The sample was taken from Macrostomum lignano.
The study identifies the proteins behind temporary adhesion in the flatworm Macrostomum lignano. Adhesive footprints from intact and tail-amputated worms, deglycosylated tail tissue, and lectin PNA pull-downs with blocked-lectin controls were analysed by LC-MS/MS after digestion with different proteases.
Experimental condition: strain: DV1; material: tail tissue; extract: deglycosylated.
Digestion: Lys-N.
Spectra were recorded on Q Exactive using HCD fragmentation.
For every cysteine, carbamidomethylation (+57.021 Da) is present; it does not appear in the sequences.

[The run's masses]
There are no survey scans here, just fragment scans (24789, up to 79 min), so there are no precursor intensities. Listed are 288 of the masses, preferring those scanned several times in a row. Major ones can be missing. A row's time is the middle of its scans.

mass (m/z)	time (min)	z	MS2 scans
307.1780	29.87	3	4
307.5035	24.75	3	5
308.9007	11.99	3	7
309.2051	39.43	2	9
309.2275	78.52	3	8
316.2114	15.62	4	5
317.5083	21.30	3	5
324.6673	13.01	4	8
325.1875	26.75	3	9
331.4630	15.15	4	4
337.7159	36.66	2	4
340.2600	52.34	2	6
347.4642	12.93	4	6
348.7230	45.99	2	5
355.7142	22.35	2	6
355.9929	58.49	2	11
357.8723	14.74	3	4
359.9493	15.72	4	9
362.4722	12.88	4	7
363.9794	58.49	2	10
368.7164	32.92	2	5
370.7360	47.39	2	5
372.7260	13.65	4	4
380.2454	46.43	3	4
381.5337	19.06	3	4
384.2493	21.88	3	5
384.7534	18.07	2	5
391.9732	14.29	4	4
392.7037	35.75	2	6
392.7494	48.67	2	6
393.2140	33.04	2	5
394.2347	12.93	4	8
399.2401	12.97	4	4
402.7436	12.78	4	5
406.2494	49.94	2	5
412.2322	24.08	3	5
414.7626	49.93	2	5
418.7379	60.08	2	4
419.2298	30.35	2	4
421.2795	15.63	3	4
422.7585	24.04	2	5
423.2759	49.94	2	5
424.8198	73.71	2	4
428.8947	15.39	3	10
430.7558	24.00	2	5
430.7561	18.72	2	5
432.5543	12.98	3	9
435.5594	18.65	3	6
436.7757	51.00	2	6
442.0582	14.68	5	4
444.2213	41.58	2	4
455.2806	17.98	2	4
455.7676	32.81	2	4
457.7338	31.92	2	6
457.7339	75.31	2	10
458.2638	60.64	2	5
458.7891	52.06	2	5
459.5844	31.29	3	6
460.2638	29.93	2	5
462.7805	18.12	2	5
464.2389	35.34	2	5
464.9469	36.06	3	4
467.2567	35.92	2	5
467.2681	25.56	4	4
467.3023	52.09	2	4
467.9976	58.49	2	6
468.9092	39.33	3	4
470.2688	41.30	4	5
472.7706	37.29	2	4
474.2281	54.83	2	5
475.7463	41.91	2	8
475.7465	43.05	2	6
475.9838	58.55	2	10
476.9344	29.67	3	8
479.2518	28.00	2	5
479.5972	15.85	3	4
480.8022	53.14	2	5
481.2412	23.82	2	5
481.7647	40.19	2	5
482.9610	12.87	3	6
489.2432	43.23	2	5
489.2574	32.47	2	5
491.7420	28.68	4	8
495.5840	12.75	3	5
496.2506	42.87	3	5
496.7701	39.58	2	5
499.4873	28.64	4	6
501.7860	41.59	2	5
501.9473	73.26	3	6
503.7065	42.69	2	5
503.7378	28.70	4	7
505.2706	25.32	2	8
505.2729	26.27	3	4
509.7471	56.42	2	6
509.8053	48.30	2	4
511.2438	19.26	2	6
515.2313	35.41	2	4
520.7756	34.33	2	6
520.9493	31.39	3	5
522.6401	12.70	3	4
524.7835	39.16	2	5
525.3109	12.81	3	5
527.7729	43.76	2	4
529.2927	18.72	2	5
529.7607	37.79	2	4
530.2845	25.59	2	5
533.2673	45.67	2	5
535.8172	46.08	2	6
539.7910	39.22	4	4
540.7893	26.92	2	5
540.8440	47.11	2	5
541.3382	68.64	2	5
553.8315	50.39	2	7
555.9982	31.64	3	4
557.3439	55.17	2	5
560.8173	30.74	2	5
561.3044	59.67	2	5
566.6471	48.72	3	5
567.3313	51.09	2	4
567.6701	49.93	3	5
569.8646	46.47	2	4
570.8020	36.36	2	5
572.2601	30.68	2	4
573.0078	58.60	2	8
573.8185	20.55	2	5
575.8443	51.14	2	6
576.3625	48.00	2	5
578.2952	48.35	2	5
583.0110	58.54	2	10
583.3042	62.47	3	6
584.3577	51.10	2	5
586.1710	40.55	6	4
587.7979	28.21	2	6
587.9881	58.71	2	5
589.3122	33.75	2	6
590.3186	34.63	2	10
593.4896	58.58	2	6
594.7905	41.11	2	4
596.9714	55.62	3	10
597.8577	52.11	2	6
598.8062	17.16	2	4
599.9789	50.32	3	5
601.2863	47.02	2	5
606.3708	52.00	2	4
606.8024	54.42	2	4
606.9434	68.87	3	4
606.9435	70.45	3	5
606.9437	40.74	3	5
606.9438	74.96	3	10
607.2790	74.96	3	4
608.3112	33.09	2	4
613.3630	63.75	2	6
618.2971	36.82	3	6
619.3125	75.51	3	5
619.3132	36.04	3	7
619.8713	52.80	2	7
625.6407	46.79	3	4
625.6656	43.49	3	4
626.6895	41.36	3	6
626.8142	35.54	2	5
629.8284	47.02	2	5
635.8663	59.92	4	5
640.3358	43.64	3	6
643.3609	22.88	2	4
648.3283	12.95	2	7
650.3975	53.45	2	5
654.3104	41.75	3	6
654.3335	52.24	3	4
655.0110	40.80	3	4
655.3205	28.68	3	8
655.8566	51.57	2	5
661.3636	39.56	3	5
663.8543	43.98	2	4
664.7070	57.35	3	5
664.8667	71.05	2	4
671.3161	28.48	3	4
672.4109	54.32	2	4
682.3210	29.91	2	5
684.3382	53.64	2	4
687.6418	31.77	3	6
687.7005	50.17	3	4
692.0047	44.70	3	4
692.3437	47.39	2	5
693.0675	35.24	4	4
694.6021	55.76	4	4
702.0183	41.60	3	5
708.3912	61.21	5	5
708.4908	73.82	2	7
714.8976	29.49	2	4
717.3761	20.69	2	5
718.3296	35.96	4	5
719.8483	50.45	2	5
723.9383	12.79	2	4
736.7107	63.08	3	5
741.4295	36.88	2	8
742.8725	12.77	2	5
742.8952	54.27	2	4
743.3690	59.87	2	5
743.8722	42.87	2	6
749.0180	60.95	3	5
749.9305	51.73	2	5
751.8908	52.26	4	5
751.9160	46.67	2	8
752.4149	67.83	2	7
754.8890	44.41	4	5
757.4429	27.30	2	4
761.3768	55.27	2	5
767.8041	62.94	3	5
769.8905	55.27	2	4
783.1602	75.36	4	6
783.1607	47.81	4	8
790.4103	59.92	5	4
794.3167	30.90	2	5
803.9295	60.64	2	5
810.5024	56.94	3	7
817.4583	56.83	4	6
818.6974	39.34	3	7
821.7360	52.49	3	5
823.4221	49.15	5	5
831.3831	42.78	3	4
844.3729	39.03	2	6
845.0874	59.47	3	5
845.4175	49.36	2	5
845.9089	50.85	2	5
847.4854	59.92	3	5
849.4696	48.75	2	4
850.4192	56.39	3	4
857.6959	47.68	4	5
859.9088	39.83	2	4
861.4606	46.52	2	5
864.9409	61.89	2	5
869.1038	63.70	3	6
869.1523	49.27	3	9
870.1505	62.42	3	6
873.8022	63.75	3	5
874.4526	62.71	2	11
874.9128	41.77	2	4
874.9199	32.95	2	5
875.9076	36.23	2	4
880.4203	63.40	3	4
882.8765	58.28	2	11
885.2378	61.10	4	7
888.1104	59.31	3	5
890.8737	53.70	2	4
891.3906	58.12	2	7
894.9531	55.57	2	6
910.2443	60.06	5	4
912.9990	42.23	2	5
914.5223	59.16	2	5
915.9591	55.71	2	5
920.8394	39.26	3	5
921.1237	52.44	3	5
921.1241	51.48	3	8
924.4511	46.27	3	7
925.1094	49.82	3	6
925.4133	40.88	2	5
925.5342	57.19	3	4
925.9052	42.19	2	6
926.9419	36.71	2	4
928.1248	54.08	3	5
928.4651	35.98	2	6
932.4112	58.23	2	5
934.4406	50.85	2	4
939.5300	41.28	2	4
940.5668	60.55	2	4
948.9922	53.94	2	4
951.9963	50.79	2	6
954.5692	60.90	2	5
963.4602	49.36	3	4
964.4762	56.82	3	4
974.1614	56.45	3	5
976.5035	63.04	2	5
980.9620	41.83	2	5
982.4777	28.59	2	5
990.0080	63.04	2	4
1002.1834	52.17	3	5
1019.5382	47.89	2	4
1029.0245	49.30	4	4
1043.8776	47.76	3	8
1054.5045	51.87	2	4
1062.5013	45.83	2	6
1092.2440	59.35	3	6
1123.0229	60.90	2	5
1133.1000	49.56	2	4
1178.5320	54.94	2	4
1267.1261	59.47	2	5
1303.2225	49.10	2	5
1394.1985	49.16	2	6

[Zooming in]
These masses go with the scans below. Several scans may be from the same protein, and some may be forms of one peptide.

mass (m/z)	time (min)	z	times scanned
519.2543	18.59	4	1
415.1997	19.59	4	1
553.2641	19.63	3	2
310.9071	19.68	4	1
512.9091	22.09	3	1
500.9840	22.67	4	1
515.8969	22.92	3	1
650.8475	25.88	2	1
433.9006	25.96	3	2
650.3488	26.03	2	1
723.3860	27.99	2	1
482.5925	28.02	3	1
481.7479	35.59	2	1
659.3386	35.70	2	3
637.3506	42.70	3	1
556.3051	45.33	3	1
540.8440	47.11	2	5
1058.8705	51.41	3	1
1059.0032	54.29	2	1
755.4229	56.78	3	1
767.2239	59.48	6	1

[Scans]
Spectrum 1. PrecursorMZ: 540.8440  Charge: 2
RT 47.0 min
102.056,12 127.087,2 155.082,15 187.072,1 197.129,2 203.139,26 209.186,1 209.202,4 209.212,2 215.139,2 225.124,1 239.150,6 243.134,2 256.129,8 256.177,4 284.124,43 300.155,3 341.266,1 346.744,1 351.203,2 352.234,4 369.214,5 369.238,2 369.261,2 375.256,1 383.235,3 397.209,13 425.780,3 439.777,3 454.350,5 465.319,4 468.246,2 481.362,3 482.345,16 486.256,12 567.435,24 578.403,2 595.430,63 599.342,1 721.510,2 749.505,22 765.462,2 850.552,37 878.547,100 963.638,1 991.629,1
Peptide: none found

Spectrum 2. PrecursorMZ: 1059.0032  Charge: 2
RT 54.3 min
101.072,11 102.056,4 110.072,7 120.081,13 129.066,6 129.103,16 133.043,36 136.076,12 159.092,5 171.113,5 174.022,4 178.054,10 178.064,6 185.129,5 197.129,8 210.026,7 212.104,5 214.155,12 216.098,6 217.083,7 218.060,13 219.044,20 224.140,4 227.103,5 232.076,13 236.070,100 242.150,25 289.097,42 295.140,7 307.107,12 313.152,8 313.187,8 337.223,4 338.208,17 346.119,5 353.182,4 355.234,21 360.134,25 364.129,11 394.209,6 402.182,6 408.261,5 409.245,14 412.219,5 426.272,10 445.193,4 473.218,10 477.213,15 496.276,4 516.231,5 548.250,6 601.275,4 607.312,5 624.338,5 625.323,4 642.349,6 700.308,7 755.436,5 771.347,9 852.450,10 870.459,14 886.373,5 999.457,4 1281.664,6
Peptide: QLLASELDPNTVCQALGACG - 0.99
Source protein: Pulmonary surfactant-associated protein B (BOX15_Mlig011638g1, A0A267FH96)
Annotation: 236.070 y2, 289.097 y3-H2O, 133.043 immonium C(cam), 360.134 int CQA, 242.150 b2, 355.234 b3, 338.208 b3-NH3, 477.213 y5, 870.459 b8, 409.245 b4-NH3, 218.060 y2-H2O, 232.076 int AC, 214.155 a2, 307.107 y3, 364.129 y4, 101.072 a1, 852.450 b8-H2O, 426.272 b4, 473.218 int CQAL, 313.152 int PNT, 313.187 int QAL, 217.083 int SE, 295.140 int PNT-H2O, 700.308 int PNTVCQ, 642.349 b6, 402.182 int LGAC, 548.250 y6, 129.066 int GA, 216.098 int NT, 1281.664 b12, 171.113 int LG, 212.104 int PN, 346.119 y4-H2O, 755.436 b7, 408.261 b4-H2O, 412.219 int PNTV, 624.338 b6-H2O, 185.129 int LA, 496.276 b5-NH3, 102.056 immonium E, 224.140 b2-H2O, 445.193 int SELD, 625.323 b6-NH3, 337.223 b3-H2O

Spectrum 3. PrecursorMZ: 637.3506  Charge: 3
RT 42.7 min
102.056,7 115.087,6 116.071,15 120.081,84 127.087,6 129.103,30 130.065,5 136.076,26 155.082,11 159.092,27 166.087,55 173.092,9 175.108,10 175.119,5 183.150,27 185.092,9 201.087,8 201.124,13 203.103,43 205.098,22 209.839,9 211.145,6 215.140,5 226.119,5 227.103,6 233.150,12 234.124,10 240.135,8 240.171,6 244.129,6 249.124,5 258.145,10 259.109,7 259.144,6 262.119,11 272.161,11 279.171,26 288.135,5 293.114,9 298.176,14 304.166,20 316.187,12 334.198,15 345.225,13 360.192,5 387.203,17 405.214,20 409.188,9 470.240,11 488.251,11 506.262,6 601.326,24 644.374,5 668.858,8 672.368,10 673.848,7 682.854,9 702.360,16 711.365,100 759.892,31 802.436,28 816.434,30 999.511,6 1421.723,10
Peptide: KDKCIRAVTEYGPIIF - 0.90
Source protein: Pulmonary surfactant-associated protein B (BOX15_Mlig011638g1, A0A267FH96)
Annotation: 711.365 b12++, 120.081 immonium F, 166.087 y1, 759.892 b13++, 816.434 b14++, 183.150 int PI-CO, 136.076 immonium Y, 279.171 y2, 601.326 b10++, 702.360 b12-H2O++, 201.124 int VT, 155.082 int GP, 272.161 int AVT, 1421.723 b12, 293.114 int EY, 682.854 b11++, 102.056 immonium E, 673.848 b11-H2O++, 211.145 int PI, 227.103 b2-NH3, 127.087 int GP-CO, 244.129 b2, 226.119 b2-H2O

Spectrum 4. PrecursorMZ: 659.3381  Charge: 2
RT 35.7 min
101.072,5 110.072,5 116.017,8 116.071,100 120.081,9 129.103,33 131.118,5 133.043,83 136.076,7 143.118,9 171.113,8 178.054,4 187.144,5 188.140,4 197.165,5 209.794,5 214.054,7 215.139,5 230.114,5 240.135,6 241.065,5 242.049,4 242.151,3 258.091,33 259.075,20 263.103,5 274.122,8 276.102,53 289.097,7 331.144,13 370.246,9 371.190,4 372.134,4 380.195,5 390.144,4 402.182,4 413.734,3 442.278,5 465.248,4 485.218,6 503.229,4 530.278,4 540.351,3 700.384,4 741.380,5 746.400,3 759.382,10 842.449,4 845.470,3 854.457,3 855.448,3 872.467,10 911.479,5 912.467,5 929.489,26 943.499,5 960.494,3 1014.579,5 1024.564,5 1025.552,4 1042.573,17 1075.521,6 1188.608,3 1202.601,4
Peptide: KQICQTIGLCP - 0.99
Source protein: Pulmonary surfactant-associated protein B (BOX15_Mlig011638g1, A0A267FH96)
Annotation: 116.071 y1, 133.043 immonium C(cam), 276.102 y2, 258.091 y2-H2O, 929.489 b8, 1042.573 b9, 331.144 int GLC, 759.382 b6, 872.467 b7, 370.246 b3, 143.118 int IG-CO, 274.122 int IC, 171.113 int IG, 289.097 int CQ, 240.135 b2-NH3, 101.072 immonium Q, 911.479 b8-H2O, 187.144 int TI-CO, 912.467 b8-NH3, 380.195 b6++, 1024.564 b9-H2O, 230.114 int QT, 1014.579 a9, 215.139 int TI, 530.278 b4, 372.134 int CQT-H2O, 503.229 int ICQT, 402.182 int QIC, 1202.601 b10, 1025.552 b9-NH3, 465.248 b8++, 371.190 b6-H2O++, 390.144 int CQT, 855.448 b7-NH3, 854.457 b7-H2O, 242.151 int QI

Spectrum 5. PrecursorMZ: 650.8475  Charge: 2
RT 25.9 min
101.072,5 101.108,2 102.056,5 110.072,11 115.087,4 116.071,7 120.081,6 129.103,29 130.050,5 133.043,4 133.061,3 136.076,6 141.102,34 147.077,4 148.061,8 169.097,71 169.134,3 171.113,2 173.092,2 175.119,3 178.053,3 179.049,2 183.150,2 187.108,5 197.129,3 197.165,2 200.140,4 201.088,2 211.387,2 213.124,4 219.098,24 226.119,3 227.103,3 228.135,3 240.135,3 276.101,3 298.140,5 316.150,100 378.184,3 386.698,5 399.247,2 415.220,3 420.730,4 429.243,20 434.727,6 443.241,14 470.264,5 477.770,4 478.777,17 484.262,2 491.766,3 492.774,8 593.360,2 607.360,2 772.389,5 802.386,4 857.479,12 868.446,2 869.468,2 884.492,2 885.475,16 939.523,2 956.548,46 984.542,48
Peptide: KNRVCNLVPAE via the M+1 peak - 0.99
Source protein: Pulmonary surfactant-associated protein B (BOX15_Mlig011638g1, A0A267FH96)
Annotation: 316.150 y3, 169.097 int PA, 984.542 b8, 956.548 a8, 141.102 int PA-CO, 219.098 y2, 885.475 b7, 443.241 b7++, 857.479 a7, 148.061 y1, 492.774 b8++, 434.727 b7-NH3++, 130.050 y1-H2O, 102.056 immonium E, 386.698 b6++, 772.389 b6, 298.140 y3-H2O, 133.043 immonium C(cam), 200.140 int NL-CO, 226.119 b2-NH3, 228.135 int NL, 378.184 b6-NH3++, 415.220 y4, 197.129 int VP, 169.134 int VP-CO, 399.247 b3, 484.262 b8-NH3++, 101.108 a1, 201.088 y2-H2O, 868.446 b7-NH3

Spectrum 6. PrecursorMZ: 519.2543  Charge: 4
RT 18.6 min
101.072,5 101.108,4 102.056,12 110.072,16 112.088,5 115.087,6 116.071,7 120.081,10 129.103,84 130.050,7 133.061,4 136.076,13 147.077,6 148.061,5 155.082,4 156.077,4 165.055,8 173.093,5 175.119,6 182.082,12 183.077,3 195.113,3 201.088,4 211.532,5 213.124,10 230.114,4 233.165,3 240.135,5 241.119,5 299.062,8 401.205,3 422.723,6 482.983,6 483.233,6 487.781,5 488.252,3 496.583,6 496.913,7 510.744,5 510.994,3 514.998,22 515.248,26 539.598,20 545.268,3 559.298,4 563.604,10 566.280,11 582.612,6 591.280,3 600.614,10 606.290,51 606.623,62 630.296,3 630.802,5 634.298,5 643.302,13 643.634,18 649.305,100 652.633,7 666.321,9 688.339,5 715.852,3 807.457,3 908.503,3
Peptide: KEAEERAESAEREAANRQ - 0.99
Source protein: Uncharacterized protein (BOX15_Mlig008301g1, A0A267G2N0)
Annotation: 649.305 y17+++, 606.623 y16+++ 13C, 606.290 y16+++, 515.248 parent-NH3++++ 13C, 514.998 parent-NH3++++, 539.598 y14+++, 102.056 immonium E, 566.280 y10++, 666.321 y12++, 496.913 y13+++ 13C, 130.050 y1-NH3, 147.077 y1, 422.723 y7++, 496.583 y13+++, 582.612 y15+++, 101.072 immonium Q, 630.802 y11++, 241.119 b2-NH3, 112.088 immonium R-NH3, 240.135 b2-H2O, 688.339 y6, 101.108 a1, 559.298 y5, 591.280 b16+++

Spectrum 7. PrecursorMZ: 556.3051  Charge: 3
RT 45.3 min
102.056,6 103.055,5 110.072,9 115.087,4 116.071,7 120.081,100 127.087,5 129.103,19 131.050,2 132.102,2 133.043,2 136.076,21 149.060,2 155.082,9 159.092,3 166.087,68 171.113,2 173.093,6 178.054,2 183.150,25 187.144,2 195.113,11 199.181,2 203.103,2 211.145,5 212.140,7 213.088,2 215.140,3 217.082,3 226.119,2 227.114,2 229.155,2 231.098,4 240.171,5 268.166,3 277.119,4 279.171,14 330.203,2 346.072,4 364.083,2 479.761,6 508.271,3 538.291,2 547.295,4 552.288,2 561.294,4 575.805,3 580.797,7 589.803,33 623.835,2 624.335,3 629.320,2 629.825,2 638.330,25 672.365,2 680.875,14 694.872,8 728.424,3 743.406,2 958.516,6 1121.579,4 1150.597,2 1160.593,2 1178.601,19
Relative to scan 3, this peptide measures about 243.14 Da lighter. Recurring here: scan 3's y1 and y2. Moved by the same mass, divided by the ion's charge: scan 3's b10++ to 479.761 (b8++ here), b11++ to 561.294 (b9++ here), b12 to 1178.601 (b10 here), b12++ to 589.803 (b10++ here), b13++ to 638.330 (b11++ here).
Peptide: KCIRAVTEYGPIIF - 0.99
Source protein: Pulmonary surfactant-associated protein B (BOX15_Mlig011638g1, A0A267FH96)
Annotation: 120.081 immonium F, 166.087 y1, 589.803 b10++, 183.150 int PI-CO, 638.330 b11++, 136.076 immonium Y, 1178.601 b10, 279.171 y2, 155.082 int GP, 694.872 b12++, 580.797 b10-H2O++, 958.516 b8, 479.761 b8++, 102.056 immonium E, 211.145 int PI, 127.087 int GP-CO, 231.098 int TE, 561.294 b9++, 1121.579 b9, 268.166 int GPI, 728.424 b6, 213.088 int TE-H2O, 629.825 b11-H2O++ 13C, 629.320 b11-H2O++, 552.288 b9-H2O++, 1160.593 b10-H2O, 171.113 int AV, 1150.597 a10, 203.103 int TE-CO, 133.043 immonium C(cam)

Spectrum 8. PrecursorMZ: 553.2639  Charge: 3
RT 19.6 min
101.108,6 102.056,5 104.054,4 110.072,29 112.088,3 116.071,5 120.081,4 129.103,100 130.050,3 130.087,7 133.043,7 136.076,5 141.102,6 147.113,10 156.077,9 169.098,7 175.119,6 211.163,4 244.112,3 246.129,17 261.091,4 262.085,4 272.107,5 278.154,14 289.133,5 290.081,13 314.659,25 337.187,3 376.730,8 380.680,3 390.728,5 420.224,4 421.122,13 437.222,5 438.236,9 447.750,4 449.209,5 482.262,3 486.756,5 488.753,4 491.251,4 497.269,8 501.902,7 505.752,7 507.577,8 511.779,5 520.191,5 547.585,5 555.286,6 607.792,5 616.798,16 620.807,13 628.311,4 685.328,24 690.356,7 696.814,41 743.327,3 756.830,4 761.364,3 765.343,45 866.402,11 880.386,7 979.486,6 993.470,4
Peptide: KCEMVLGPDCRRH - 0.99
Source protein: Uncharacterized protein (BOX15_Mlig017599g1, A0A267EEH9)
Annotation: 765.343 y12++, 110.072 immonium H, 314.659 y4++, 685.328 y11++, 620.807 y10++, 421.122 int CEM, 156.077 y1, 880.386 y7-NH3, 133.043 immonium C(cam), 505.752 y8++, 101.108 a1, 555.286 y9++, 272.107 b2-NH3, 102.056 immonium E, 547.585 parent-NH3+++, 449.209 y7++, 520.191 int CEMV, 289.133 b2, 628.311 y4, 104.054 immonium M, 756.830 y12-NH3++, 993.470 y8-NH3, 761.364 b6, 112.088 immonium R-NH3

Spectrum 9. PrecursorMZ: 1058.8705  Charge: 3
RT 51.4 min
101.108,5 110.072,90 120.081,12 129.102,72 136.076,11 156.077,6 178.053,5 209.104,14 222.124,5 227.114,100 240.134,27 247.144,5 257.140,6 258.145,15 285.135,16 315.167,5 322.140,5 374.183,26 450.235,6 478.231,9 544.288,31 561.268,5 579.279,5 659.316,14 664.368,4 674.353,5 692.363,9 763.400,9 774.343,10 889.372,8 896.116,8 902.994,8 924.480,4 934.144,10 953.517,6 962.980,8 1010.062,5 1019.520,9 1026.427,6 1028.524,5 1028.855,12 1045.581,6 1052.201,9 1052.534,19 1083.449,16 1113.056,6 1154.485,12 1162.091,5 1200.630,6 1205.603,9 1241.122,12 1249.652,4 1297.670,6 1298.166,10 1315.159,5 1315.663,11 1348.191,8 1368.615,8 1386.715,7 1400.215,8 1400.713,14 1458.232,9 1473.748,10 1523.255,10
Peptide: unknown

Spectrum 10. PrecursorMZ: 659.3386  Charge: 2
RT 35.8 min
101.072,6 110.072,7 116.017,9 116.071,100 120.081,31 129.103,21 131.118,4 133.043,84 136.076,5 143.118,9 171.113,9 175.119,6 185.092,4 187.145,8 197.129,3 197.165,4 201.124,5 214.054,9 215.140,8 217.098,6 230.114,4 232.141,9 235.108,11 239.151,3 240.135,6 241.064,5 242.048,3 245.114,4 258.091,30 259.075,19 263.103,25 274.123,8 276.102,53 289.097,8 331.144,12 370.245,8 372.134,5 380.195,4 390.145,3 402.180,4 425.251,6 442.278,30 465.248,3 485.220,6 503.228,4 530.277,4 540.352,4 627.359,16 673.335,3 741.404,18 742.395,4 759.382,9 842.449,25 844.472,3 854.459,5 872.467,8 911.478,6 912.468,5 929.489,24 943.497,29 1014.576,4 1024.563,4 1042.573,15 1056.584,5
Same precursor as scan 4 and at about the same time. Shared peaks include that scan's b6, b6++, b7, b8, b8++, b9, y1 and y2.
Peptide: KQICQTIGLCP - 0.99
Source protein: Pulmonary surfactant-associated protein B (BOX15_Mlig011638g1, A0A267FH96)
Annotation: 116.071 y1, 133.043 immonium C(cam), 276.102 y2, 258.091 y2-H2O, 929.489 b8, 1042.573 b9, 331.144 int GLC, 759.382 b6, 872.467 b7, 370.245 b3, 101.072 immonium Q, 240.135 b2-NH3, 911.478 b8-H2O, 372.134 int CQT-H2O, 912.468 b8-NH3, 854.459 b7-H2O, 380.195 b6++, 530.277 b4, 1024.563 b9-H2O, 402.180 int QIC, 1014.576 a9, 503.228 int ICQT, 844.472 a7, 390.145 int CQT, 239.151 b2-H2O, 465.248 b8++

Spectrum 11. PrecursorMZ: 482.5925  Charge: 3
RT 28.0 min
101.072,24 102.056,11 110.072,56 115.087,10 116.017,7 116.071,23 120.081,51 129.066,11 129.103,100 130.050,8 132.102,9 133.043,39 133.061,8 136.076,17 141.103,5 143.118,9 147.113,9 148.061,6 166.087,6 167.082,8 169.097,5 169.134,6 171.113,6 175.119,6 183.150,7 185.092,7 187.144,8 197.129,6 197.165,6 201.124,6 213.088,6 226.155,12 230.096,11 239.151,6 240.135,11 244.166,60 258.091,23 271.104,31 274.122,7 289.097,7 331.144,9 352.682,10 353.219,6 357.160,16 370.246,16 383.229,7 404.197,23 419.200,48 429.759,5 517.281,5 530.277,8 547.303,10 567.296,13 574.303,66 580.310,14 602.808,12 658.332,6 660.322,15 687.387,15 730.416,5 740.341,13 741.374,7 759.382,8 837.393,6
Compared with scan 10, this peptide measures about 128.09 Da heavier. Shared peaks include that scan's b3, b4 and b6. Moved by the same mass: that scan's y1 to 244.166 (y2 here), y2 to 404.197 (y3 here).
Peptide: KQICQTIGLCPK - 0.99
Source protein: Pulmonary surfactant-associated protein B (BOX15_Mlig011638g1, A0A267FH96)
Annotation: 129.103 y1-H2O, 574.303 y5, 244.166 y2, 133.043 immonium C(cam), 101.072 immonium Q, 404.197 y3, 370.246 b3, 687.387 y6, 226.155 y2-H2O, 240.135 b2-NH3, 331.144 int GLC, 147.113 y1, 530.277 b4, 759.382 b6, 741.374 b6-H2O, 239.151 b2-H2O, 353.219 b3-NH3, 658.332 b5, 517.281 y4

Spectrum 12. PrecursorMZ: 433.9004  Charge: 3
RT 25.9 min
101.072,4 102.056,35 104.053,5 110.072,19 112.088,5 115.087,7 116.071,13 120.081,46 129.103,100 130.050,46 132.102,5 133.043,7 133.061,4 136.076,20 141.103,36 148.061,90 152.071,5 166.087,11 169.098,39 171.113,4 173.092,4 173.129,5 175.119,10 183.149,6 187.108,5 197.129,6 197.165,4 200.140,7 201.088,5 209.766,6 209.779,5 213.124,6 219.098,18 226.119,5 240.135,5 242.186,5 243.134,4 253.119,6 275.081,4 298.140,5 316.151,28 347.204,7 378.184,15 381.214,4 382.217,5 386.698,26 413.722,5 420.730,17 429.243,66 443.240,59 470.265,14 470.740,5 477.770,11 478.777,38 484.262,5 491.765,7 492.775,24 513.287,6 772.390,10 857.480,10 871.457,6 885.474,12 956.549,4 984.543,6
Peptide: KNRVCNLVPAE - 0.99
Source protein: Pulmonary surfactant-associated protein B (BOX15_Mlig011638g1, A0A267FH96)
Annotation: 148.061 y1, 443.240 b7++, 130.050 y1-H2O, 102.056 immonium E, 316.151 y3, 386.698 b6++, 492.775 b8++, 219.098 y2, 378.184 b6-NH3++, 885.474 b7, 772.390 b6, 857.480 a7, 133.043 immonium C(cam), 984.543 b8, 298.140 y3-H2O, 382.217 b3-NH3, 201.088 y2-H2O, 484.262 b8-NH3++, 112.088 immonium R-NH3, 226.119 b2-NH3, 956.549 a8

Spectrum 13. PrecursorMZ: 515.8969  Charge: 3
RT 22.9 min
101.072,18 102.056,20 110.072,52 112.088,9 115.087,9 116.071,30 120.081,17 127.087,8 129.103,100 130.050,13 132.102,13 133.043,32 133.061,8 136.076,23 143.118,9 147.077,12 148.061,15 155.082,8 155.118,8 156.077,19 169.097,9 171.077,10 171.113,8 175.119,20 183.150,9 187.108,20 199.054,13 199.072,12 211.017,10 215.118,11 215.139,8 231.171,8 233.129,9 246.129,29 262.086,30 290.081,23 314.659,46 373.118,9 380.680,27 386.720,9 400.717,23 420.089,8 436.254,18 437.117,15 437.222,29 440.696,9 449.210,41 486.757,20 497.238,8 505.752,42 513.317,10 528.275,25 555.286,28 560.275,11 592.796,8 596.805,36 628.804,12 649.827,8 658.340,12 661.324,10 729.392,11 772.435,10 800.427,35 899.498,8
Compared with scan 8, this peptide measures about 112.10 Da lighter. Shared peaks include that scan's y1, y4++, y7++, y8++ and y9++.
Peptide: CEM[+15.9949]VLGPDCRRH - 0.99
Source protein: Uncharacterized protein (BOX15_Mlig017599g1, A0A267EEH9)
Annotation: 110.072 immonium H, 314.659 y4++, 505.752 y8++, 449.210 y7++, 596.805 y10-CH4SO++, 133.043 a1, 262.086 a2, 555.286 y9++, 290.081 b2, 102.056 immonium E, 156.077 y1, 437.117 b3, 628.804 y10++, 440.696 y7-NH3++, 373.118 b3-CH4SO, 112.088 immonium R-NH3, 497.238 y8-NH3++

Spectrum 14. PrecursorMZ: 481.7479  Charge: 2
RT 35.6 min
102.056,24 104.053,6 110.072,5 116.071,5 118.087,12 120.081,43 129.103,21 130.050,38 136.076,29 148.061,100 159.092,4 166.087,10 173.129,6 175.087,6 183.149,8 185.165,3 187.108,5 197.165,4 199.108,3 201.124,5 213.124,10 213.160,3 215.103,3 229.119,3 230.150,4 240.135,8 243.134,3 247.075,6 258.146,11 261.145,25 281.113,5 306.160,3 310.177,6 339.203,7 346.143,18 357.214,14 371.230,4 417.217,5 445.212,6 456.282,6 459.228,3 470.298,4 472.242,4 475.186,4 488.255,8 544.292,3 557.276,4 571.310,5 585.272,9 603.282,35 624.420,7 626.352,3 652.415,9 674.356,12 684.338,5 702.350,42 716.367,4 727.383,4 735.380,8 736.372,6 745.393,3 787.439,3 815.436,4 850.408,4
Peptide: KEVMDVLE - 0.95
Source protein: Pulmonary surfactant-associated protein B (BOX15_Mlig011638g1, A0A267FH96)
Annotation: 148.061 y1, 702.350 b6, 130.050 y1-H2O, 603.282 b5, 261.145 y2, 102.056 immonium E, 346.143 int VMD, 357.214 b3, 674.356 a6, 258.146 b2, 585.272 b5-H2O, 488.255 b4, 240.135 b2-H2O, 339.203 b3-H2O, 104.053 immonium M, 247.075 int MD, 445.212 int VMDV, 684.338 b6-H2O, 187.108 int DV-CO, 201.124 int EV-CO, 815.436 b7, 475.186 int EVMD, 230.150 a2, 243.134 y2-H2O, 229.119 int EV, 185.165 int VL-CO, 213.160 int VL, 215.103 int DV, 787.439 a7, 459.228 int MDVL

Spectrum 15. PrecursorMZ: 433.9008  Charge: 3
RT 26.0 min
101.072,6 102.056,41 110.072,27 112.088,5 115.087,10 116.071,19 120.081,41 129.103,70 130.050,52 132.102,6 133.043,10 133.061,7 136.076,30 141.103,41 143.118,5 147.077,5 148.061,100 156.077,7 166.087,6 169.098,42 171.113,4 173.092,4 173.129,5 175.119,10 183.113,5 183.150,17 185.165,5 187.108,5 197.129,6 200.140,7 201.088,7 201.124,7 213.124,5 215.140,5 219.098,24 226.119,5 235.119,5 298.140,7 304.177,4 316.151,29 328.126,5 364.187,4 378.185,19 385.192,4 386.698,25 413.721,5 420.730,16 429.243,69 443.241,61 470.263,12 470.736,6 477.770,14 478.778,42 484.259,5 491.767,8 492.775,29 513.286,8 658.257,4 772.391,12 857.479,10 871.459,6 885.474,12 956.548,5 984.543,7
The same precursor as scan 12 and at about the same time. The peaks in common include scan 12's b6++, b7, b7++, b8, b8++, y1, y2 and y3.
Peptide: KNRVCNLVPAE - 0.99
Source protein: Pulmonary surfactant-associated protein B (BOX15_Mlig011638g1, A0A267FH96)
Annotation: 148.061 y1, 443.241 b7++, 130.050 y1-H2O, 102.056 immonium E, 492.775 b8++, 316.151 y3, 386.698 b6++, 219.098 y2, 378.185 b6-NH3++, 885.474 b7, 772.391 b6, 133.043 immonium C(cam), 857.479 a7, 201.088 y2-H2O, 298.140 y3-H2O, 984.543 b8, 112.088 immonium R-NH3, 956.548 a8, 484.259 b8-NH3++, 226.119 b2-NH3

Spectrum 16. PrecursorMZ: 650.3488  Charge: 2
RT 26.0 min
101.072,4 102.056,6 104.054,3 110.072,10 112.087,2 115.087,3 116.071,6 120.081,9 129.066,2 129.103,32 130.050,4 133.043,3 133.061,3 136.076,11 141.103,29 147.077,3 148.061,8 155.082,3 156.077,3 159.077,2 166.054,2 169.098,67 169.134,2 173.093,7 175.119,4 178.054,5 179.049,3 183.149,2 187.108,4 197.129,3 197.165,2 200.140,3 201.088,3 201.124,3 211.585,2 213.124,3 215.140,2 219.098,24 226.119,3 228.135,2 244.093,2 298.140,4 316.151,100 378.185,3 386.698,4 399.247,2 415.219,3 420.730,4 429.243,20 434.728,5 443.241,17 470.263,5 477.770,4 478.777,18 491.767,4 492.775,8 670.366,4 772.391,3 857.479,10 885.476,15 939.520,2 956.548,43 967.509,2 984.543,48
Same neutral mass as scan 15, at another charge and at about the same time. Recurring here: scan 15's b6++, b7, b7++, b8, b8++, y1, y2 and y3.
Peptide: KNRVCNLVPAE - 0.99
Source protein: Pulmonary surfactant-associated protein B (BOX15_Mlig011638g1, A0A267FH96)
Annotation: 316.151 y3, 169.098 int PA, 984.543 b8, 956.548 a8, 141.103 int PA-CO, 219.098 y2, 443.241 b7++, 885.476 b7, 857.479 a7, 148.061 y1, 492.775 b8++, 102.056 immonium E, 434.728 b7-NH3++, 130.050 y1-H2O, 386.698 b6++, 298.140 y3-H2O, 772.391 b6, 226.119 b2-NH3, 200.140 int NL-CO, 133.043 immonium C(cam), 378.185 b6-NH3++, 201.088 y2-H2O, 415.219 y4, 197.129 int VP, 228.135 int NL, 399.247 b3, 112.087 immonium R-NH3, 967.509 b8-NH3, 169.134 int VP-CO

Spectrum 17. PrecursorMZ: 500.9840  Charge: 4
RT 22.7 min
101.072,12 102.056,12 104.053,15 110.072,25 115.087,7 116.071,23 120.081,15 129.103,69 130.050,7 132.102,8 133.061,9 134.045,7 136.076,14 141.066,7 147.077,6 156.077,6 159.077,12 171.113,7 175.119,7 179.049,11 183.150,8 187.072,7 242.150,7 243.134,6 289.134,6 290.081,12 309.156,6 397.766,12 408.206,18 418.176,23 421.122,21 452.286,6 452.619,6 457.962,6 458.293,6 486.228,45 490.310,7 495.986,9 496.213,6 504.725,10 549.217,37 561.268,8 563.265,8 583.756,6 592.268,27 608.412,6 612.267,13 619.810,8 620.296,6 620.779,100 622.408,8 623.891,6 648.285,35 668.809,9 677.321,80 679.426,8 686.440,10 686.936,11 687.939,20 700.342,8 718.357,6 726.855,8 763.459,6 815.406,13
Relative to scan 8, the neutral mass is about 343.14 Da heavier. The peaks in common include scan 8's b2. Moved by the same mass, divided by the ion's charge: scan 8's y4++ to 486.228 (y7++ here), y7++ to 620.779 (y10++ here), y8++ to 677.321 (y11++ here), y9++ to 726.855 (y12++ here).
Peptide: KCEMVLGPDCRRHEVD - 0.99
Source protein: Uncharacterized protein (BOX15_Mlig017599g1, A0A267EEH9)
Annotation: 620.779 y10++, 677.321 y11++, 486.228 y7++, 549.217 b4, 648.285 b5, 592.268 y9++, 110.072 immonium H, 418.176 b3, 421.122 int CEM, 104.053 immonium M, 612.267 y10-NH3++, 102.056 immonium E, 290.081 int CE, 668.809 y11-NH3++, 726.855 y12++, 134.045 y1, 171.113 int LG, 289.134 b2, 583.756 y9-NH3++

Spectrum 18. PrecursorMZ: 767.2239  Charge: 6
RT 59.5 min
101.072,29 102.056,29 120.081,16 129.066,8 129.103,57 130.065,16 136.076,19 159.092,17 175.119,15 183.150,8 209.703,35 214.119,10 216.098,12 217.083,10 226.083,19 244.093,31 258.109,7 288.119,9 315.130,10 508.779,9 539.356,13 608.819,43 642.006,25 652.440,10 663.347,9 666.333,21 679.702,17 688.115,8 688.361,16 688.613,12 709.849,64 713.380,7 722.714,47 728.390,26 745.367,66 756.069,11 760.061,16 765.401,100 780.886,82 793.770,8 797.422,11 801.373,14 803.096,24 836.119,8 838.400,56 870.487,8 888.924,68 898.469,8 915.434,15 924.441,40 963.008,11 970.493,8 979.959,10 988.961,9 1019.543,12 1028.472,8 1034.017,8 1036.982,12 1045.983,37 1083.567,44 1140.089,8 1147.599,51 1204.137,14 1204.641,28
Peptide: KVLENRQNIDDSRINQLEQLVNEATDAASDAETNLEEVRR via the M+2 peak - 0.98
Source protein: Uncharacterized protein (BOX15_Mlig008301g1, A0A267G2N0)
Annotation: 765.401 b19+++, 780.886 y14++, 888.924 y16++, 745.367 y13++, 709.849 y12++, 838.400 y15++, 1147.599 b19++, 722.714 b18+++, 1083.567 b18++, 608.819 y10++, 924.441 y17++, 1045.983 y19++, 244.093 int EN, 102.056 immonium E, 101.072 immonium Q, 1204.641 b20++ 13C, 642.006 b16+++, 803.096 b20+++, 666.333 y11++, 226.083 int EN-H2O, 679.702 b17+++, 915.434 y17-H2O++, 175.119 y1, 1204.137 b20++, 216.098 int TN, 1036.982 y19-H2O++, 217.083 int TD, 979.959 y18-H2O++, 315.130 int NEA, 214.119 int VN, 508.779 y8++, 288.119 int ATD, 663.347 b11++, 988.961 y18++, 836.119 b21+++, 898.469 b15++, 258.109 int EQ

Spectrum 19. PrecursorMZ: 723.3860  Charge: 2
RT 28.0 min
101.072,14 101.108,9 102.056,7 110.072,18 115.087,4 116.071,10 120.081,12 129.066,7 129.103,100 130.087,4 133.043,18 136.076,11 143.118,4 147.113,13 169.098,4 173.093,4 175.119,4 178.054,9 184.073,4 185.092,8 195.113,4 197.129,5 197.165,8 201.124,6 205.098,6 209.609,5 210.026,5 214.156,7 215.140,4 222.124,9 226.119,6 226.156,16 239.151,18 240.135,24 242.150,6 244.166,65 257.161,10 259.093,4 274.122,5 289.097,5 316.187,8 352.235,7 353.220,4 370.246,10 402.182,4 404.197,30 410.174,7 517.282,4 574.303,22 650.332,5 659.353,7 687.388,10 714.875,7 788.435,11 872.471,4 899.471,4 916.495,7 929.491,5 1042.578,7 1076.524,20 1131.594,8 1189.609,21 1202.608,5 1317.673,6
The same neutral mass as scan 11, in a different charge state and at about the same time. Shared peaks include that scan's b3, y1, y2, y3, y4, y5 and y6.
Peptide: KQICQTIGLCPK - 0.99
Source protein: Pulmonary surfactant-associated protein B (BOX15_Mlig011638g1, A0A267FH96)
Annotation: 129.103 y1-H2O, 244.166 y2, 404.197 y3, 240.135 b2-NH3, 574.303 y5, 1189.609 y10, 1076.524 y9, 133.043 immonium C(cam), 239.151 b2-H2O, 226.156 y2-H2O, 101.072 immonium Q, 147.113 y1, 788.435 y7, 370.246 b3, 257.161 b2, 687.388 y6, 101.108 a1, 352.235 b3-H2O, 916.495 y8, 714.875 parent-NH3++, 214.156 int QI-CO, 1042.578 b9, 1317.673 y11, 242.150 int QI, 929.491 b8, 1202.608 b10, 289.097 int CQ, 274.122 int IC, 197.129 int TI-H2O, 650.332 b11++, 872.471 b7, 130.087 y1-NH3, 517.282 y4, 353.220 b3-NH3, 402.182 int QIC, 899.471 y8-NH3, 215.140 int TI

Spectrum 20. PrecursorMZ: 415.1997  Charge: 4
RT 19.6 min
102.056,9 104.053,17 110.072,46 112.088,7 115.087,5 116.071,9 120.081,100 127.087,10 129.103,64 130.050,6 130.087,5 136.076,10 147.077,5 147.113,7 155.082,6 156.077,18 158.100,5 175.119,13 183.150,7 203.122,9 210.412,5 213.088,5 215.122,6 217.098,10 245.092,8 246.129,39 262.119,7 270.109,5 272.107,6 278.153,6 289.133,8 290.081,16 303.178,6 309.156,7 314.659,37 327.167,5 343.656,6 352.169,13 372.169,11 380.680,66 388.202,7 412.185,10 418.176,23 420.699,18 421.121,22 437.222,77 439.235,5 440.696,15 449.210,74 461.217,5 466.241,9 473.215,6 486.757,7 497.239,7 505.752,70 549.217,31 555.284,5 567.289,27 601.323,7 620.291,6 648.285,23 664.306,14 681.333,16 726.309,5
The same neutral mass as scan 8, in a different charge state and at about the same time. The peaks in common include scan 8's b2, y1, y4++, y7++, y8++ and y9++.
Peptide: KCEMVLGPDCRRH - 0.99
Source protein: Uncharacterized protein (BOX15_Mlig017599g1, A0A267EEH9)
Annotation: 449.210 y7++, 505.752 y8++, 110.072 immonium H, 314.659 y4++, 549.217 b4, 648.285 b5, 418.176 b3, 421.121 int CEM, 420.699 y6++, 156.077 y1, 104.053 immonium M, 440.696 y7-NH3++, 372.169 y5++, 412.185 y6-NH3++, 102.056 immonium E, 289.133 b2, 497.239 y8-NH3++, 112.088 immonium R-NH3, 620.291 a5, 272.107 b2-NH3, 555.284 y9++, 726.309 y5-NH3, 270.109 int GPD

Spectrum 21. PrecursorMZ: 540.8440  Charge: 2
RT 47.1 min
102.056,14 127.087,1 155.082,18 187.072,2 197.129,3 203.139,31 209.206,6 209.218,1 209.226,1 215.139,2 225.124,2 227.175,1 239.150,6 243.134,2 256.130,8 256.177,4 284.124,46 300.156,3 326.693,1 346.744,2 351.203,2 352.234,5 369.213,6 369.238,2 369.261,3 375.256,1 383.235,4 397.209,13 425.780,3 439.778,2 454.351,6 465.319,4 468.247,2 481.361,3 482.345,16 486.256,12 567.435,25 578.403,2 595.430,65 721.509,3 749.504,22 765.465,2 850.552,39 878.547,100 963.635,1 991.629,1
Peptide: none found

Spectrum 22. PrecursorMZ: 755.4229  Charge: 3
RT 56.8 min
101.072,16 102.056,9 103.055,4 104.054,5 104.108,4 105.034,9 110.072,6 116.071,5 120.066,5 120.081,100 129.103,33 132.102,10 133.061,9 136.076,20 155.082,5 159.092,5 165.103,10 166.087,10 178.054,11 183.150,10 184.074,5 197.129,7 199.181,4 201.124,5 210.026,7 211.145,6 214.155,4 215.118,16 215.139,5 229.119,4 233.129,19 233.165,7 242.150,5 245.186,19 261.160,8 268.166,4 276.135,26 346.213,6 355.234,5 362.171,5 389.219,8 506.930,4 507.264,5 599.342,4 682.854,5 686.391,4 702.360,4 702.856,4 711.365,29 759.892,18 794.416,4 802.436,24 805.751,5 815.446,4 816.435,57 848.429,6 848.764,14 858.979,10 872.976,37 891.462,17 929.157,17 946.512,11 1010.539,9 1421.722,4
Against scan 3, this peptide measures about 354.22 Da heavier. Shared peaks include scan 3's b11++, b12, b12++, b13++ and b14++.
Peptide: KDKCIRAVTEYGPIIFQLL - 0.90
Source protein: Pulmonary surfactant-associated protein B (BOX15_Mlig011638g1, A0A267FH96)
Annotation: 120.081 immonium F, 816.435 b14++, 872.976 b15++, 711.365 b12++, 276.135 int FQ, 136.076 immonium Y, 245.186 y2, 759.892 b13++, 101.072 immonium Q, 946.512 b16++, 132.102 y1, 183.150 int PI-CO, 1010.539 b17++, 102.056 immonium E, 261.160 int IF, 389.219 int IFQ, 233.165 int IF-CO, 211.145 int PI, 682.854 b11++, 242.150 int QL, 201.124 int VT, 355.234 y3-H2O, 155.082 int GP, 214.155 int QL-CO, 702.856 b12-NH3++, 1421.722 b12, 702.360 b12-H2O++, 268.166 int GPI

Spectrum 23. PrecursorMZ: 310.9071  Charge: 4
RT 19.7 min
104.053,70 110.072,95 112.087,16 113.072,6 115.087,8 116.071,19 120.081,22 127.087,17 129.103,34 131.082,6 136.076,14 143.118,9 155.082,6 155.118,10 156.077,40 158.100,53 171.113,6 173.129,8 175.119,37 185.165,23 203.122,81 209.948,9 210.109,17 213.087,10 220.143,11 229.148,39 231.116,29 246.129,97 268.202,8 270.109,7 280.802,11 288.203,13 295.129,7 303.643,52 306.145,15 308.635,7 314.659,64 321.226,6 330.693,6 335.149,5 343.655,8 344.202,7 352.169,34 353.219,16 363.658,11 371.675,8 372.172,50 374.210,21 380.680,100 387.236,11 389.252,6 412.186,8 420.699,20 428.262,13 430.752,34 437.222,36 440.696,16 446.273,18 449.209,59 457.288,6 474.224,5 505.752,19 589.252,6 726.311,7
Relative to scan 20, this peptide measures about 417.17 Da lighter. Shared peaks include scan 20's y1, y4++, y5++, y6++, y7++ and y8++. Shifted by that mass: scan 20's b5 to 231.116 (b2 here).
Peptide: MVLGPDCRRH - 0.99
Source protein: Uncharacterized protein (BOX15_Mlig017599g1, A0A267EEH9)
Annotation: 110.072 immonium H, 203.122 a2, 104.053 immonium M, 314.659 y4++, 449.209 y7++, 372.172 y5++, 156.077 y1, 231.116 b2, 420.699 y6++, 505.752 y8++, 127.087 int GP-CO, 210.109 y4+++, 440.696 y7-NH3++, 112.087 immonium R-NH3, 306.145 y4-NH3++, 280.802 y6+++, 363.658 y5-NH3++, 213.087 int PD, 143.118 int LG-CO, 412.186 y6-NH3++, 270.109 int GPD, 344.202 b3, 726.311 y5-NH3, 155.082 int GP, 171.113 int LG

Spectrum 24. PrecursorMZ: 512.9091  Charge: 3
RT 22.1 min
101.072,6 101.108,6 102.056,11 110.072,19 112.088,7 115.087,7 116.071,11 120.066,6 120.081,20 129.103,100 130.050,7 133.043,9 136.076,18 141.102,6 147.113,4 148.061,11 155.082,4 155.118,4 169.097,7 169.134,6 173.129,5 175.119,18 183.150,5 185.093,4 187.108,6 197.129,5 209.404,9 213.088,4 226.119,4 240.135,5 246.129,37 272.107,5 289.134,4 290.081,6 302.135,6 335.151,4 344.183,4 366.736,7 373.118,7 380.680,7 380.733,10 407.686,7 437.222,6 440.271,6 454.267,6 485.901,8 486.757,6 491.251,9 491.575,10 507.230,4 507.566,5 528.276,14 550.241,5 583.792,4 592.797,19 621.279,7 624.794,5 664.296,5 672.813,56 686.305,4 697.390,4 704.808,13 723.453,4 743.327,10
Relative to scan 8, this peptide measures about 121.06 Da lighter. Shared peaks include that scan's b2. Moved by the same mass, divided by the ion's charge: that scan's y11++ to 624.794 (y10++ here), y12++ to 704.808 (y11++ here).
Peptide: KCEM[+15.9949]VLGPDCRR - 0.99
Source protein: Uncharacterized protein (BOX15_Mlig017599g1, A0A267EEH9)
Annotation: 672.813 y11-CH4SO++, 246.129 y3++, 592.797 y10-CH4SO++, 175.119 y1, 704.808 y11++, 102.056 immonium E, 743.327 y6-NH3, 491.575 parent-CH4SO+++, 133.043 immonium C(cam), 491.251 y3, 373.118 int PDC, 380.680 y6++, 112.088 immonium R-NH3, 437.222 y7++, 101.108 a1, 486.757 y8++, 624.794 y10++, 272.107 b2-NH3, 507.566 parent-NH3+++ 13C, 507.230 parent-NH3+++, 289.134 b2, 686.305 y5-NH3

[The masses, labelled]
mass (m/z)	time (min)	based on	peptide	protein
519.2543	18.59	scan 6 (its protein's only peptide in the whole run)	KEAEERAESAEREAANRQ	Uncharacterized protein (A0A267G2N0) (rests on one peptide)
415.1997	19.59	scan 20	KCEMVLGPDCRRH	Uncharacterized protein (A0A267EEH9)
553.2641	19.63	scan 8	KCEMVLGPDCRRH	Uncharacterized protein (A0A267EEH9)
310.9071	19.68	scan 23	MVLGPDCRRH	Uncharacterized protein (A0A267EEH9)
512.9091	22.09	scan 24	KCEM[+15.9949]VLGPDCRR	Uncharacterized protein (A0A267EEH9)
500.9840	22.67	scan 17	KCEMVLGPDCRRHEVD	Uncharacterized protein (A0A267EEH9)
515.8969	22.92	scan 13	CEM[+15.9949]VLGPDCRRH	Uncharacterized protein (A0A267EEH9)
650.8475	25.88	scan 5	KNRVCNLVPAE via the M+1 peak	Pulmonary surfactant-associated protein B (A0A267FH96)
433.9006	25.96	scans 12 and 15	KNRVCNLVPAE	Pulmonary surfactant-associated protein B (A0A267FH96)
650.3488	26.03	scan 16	KNRVCNLVPAE	Pulmonary surfactant-associated protein B (A0A267FH96)
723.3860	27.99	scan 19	KQICQTIGLCPK	Pulmonary surfactant-associated protein B (A0A267FH96)
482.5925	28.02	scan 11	KQICQTIGLCPK	Pulmonary surfactant-associated protein B (A0A267FH96)
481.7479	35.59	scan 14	KEVMDVLE	Pulmonary surfactant-associated protein B (A0A267FH96)
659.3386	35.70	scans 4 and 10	KQICQTIGLCP	Pulmonary surfactant-associated protein B (A0A267FH96)
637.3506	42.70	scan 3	KDKCIRAVTEYGPIIF	Pulmonary surfactant-associated protein B (A0A267FH96)
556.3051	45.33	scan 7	KCIRAVTEYGPIIF	Pulmonary surfactant-associated protein B (A0A267FH96)
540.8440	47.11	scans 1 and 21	unassigned	-
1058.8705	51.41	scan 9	unassigned	-
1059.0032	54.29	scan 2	QLLASELDPNTVCQALGACG	Pulmonary surfactant-associated protein B (A0A267FH96)
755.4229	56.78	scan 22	KDKCIRAVTEYGPIIFQLL	Pulmonary surfactant-associated protein B (A0A267FH96)
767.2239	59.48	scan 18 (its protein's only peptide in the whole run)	KVLENRQNIDDSRINQLEQLVNEATDAASDAETNLEEVRR via the M+2 peak	Uncharacterized protein (A0A267G2N0) (rests on one peptide)

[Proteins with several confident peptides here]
- Scans 2, 3, 4, 5, 7, 10, 11, 12, 14, 15, 16, 19 and 22: 8 peptides of Pulmonary surfactant-associated protein B (BOX15_Mlig011638g1, A0A267FH96). These scans cover residues 339-385, 516-523 and 559-570 of its 598 residues.
- Scans 6 and 18: 2 peptides of Uncharacterized protein (BOX15_Mlig008301g1, A0A267G2N0). These scans cover residues 98-137 and 203-220 of its 254 residues.
- Scans 8, 13, 17, 20, 23 and 24: 5 peptides of Uncharacterized protein (BOX15_Mlig017599g1, A0A267EEH9). These scans cover residues 140-155 of its 164 residues.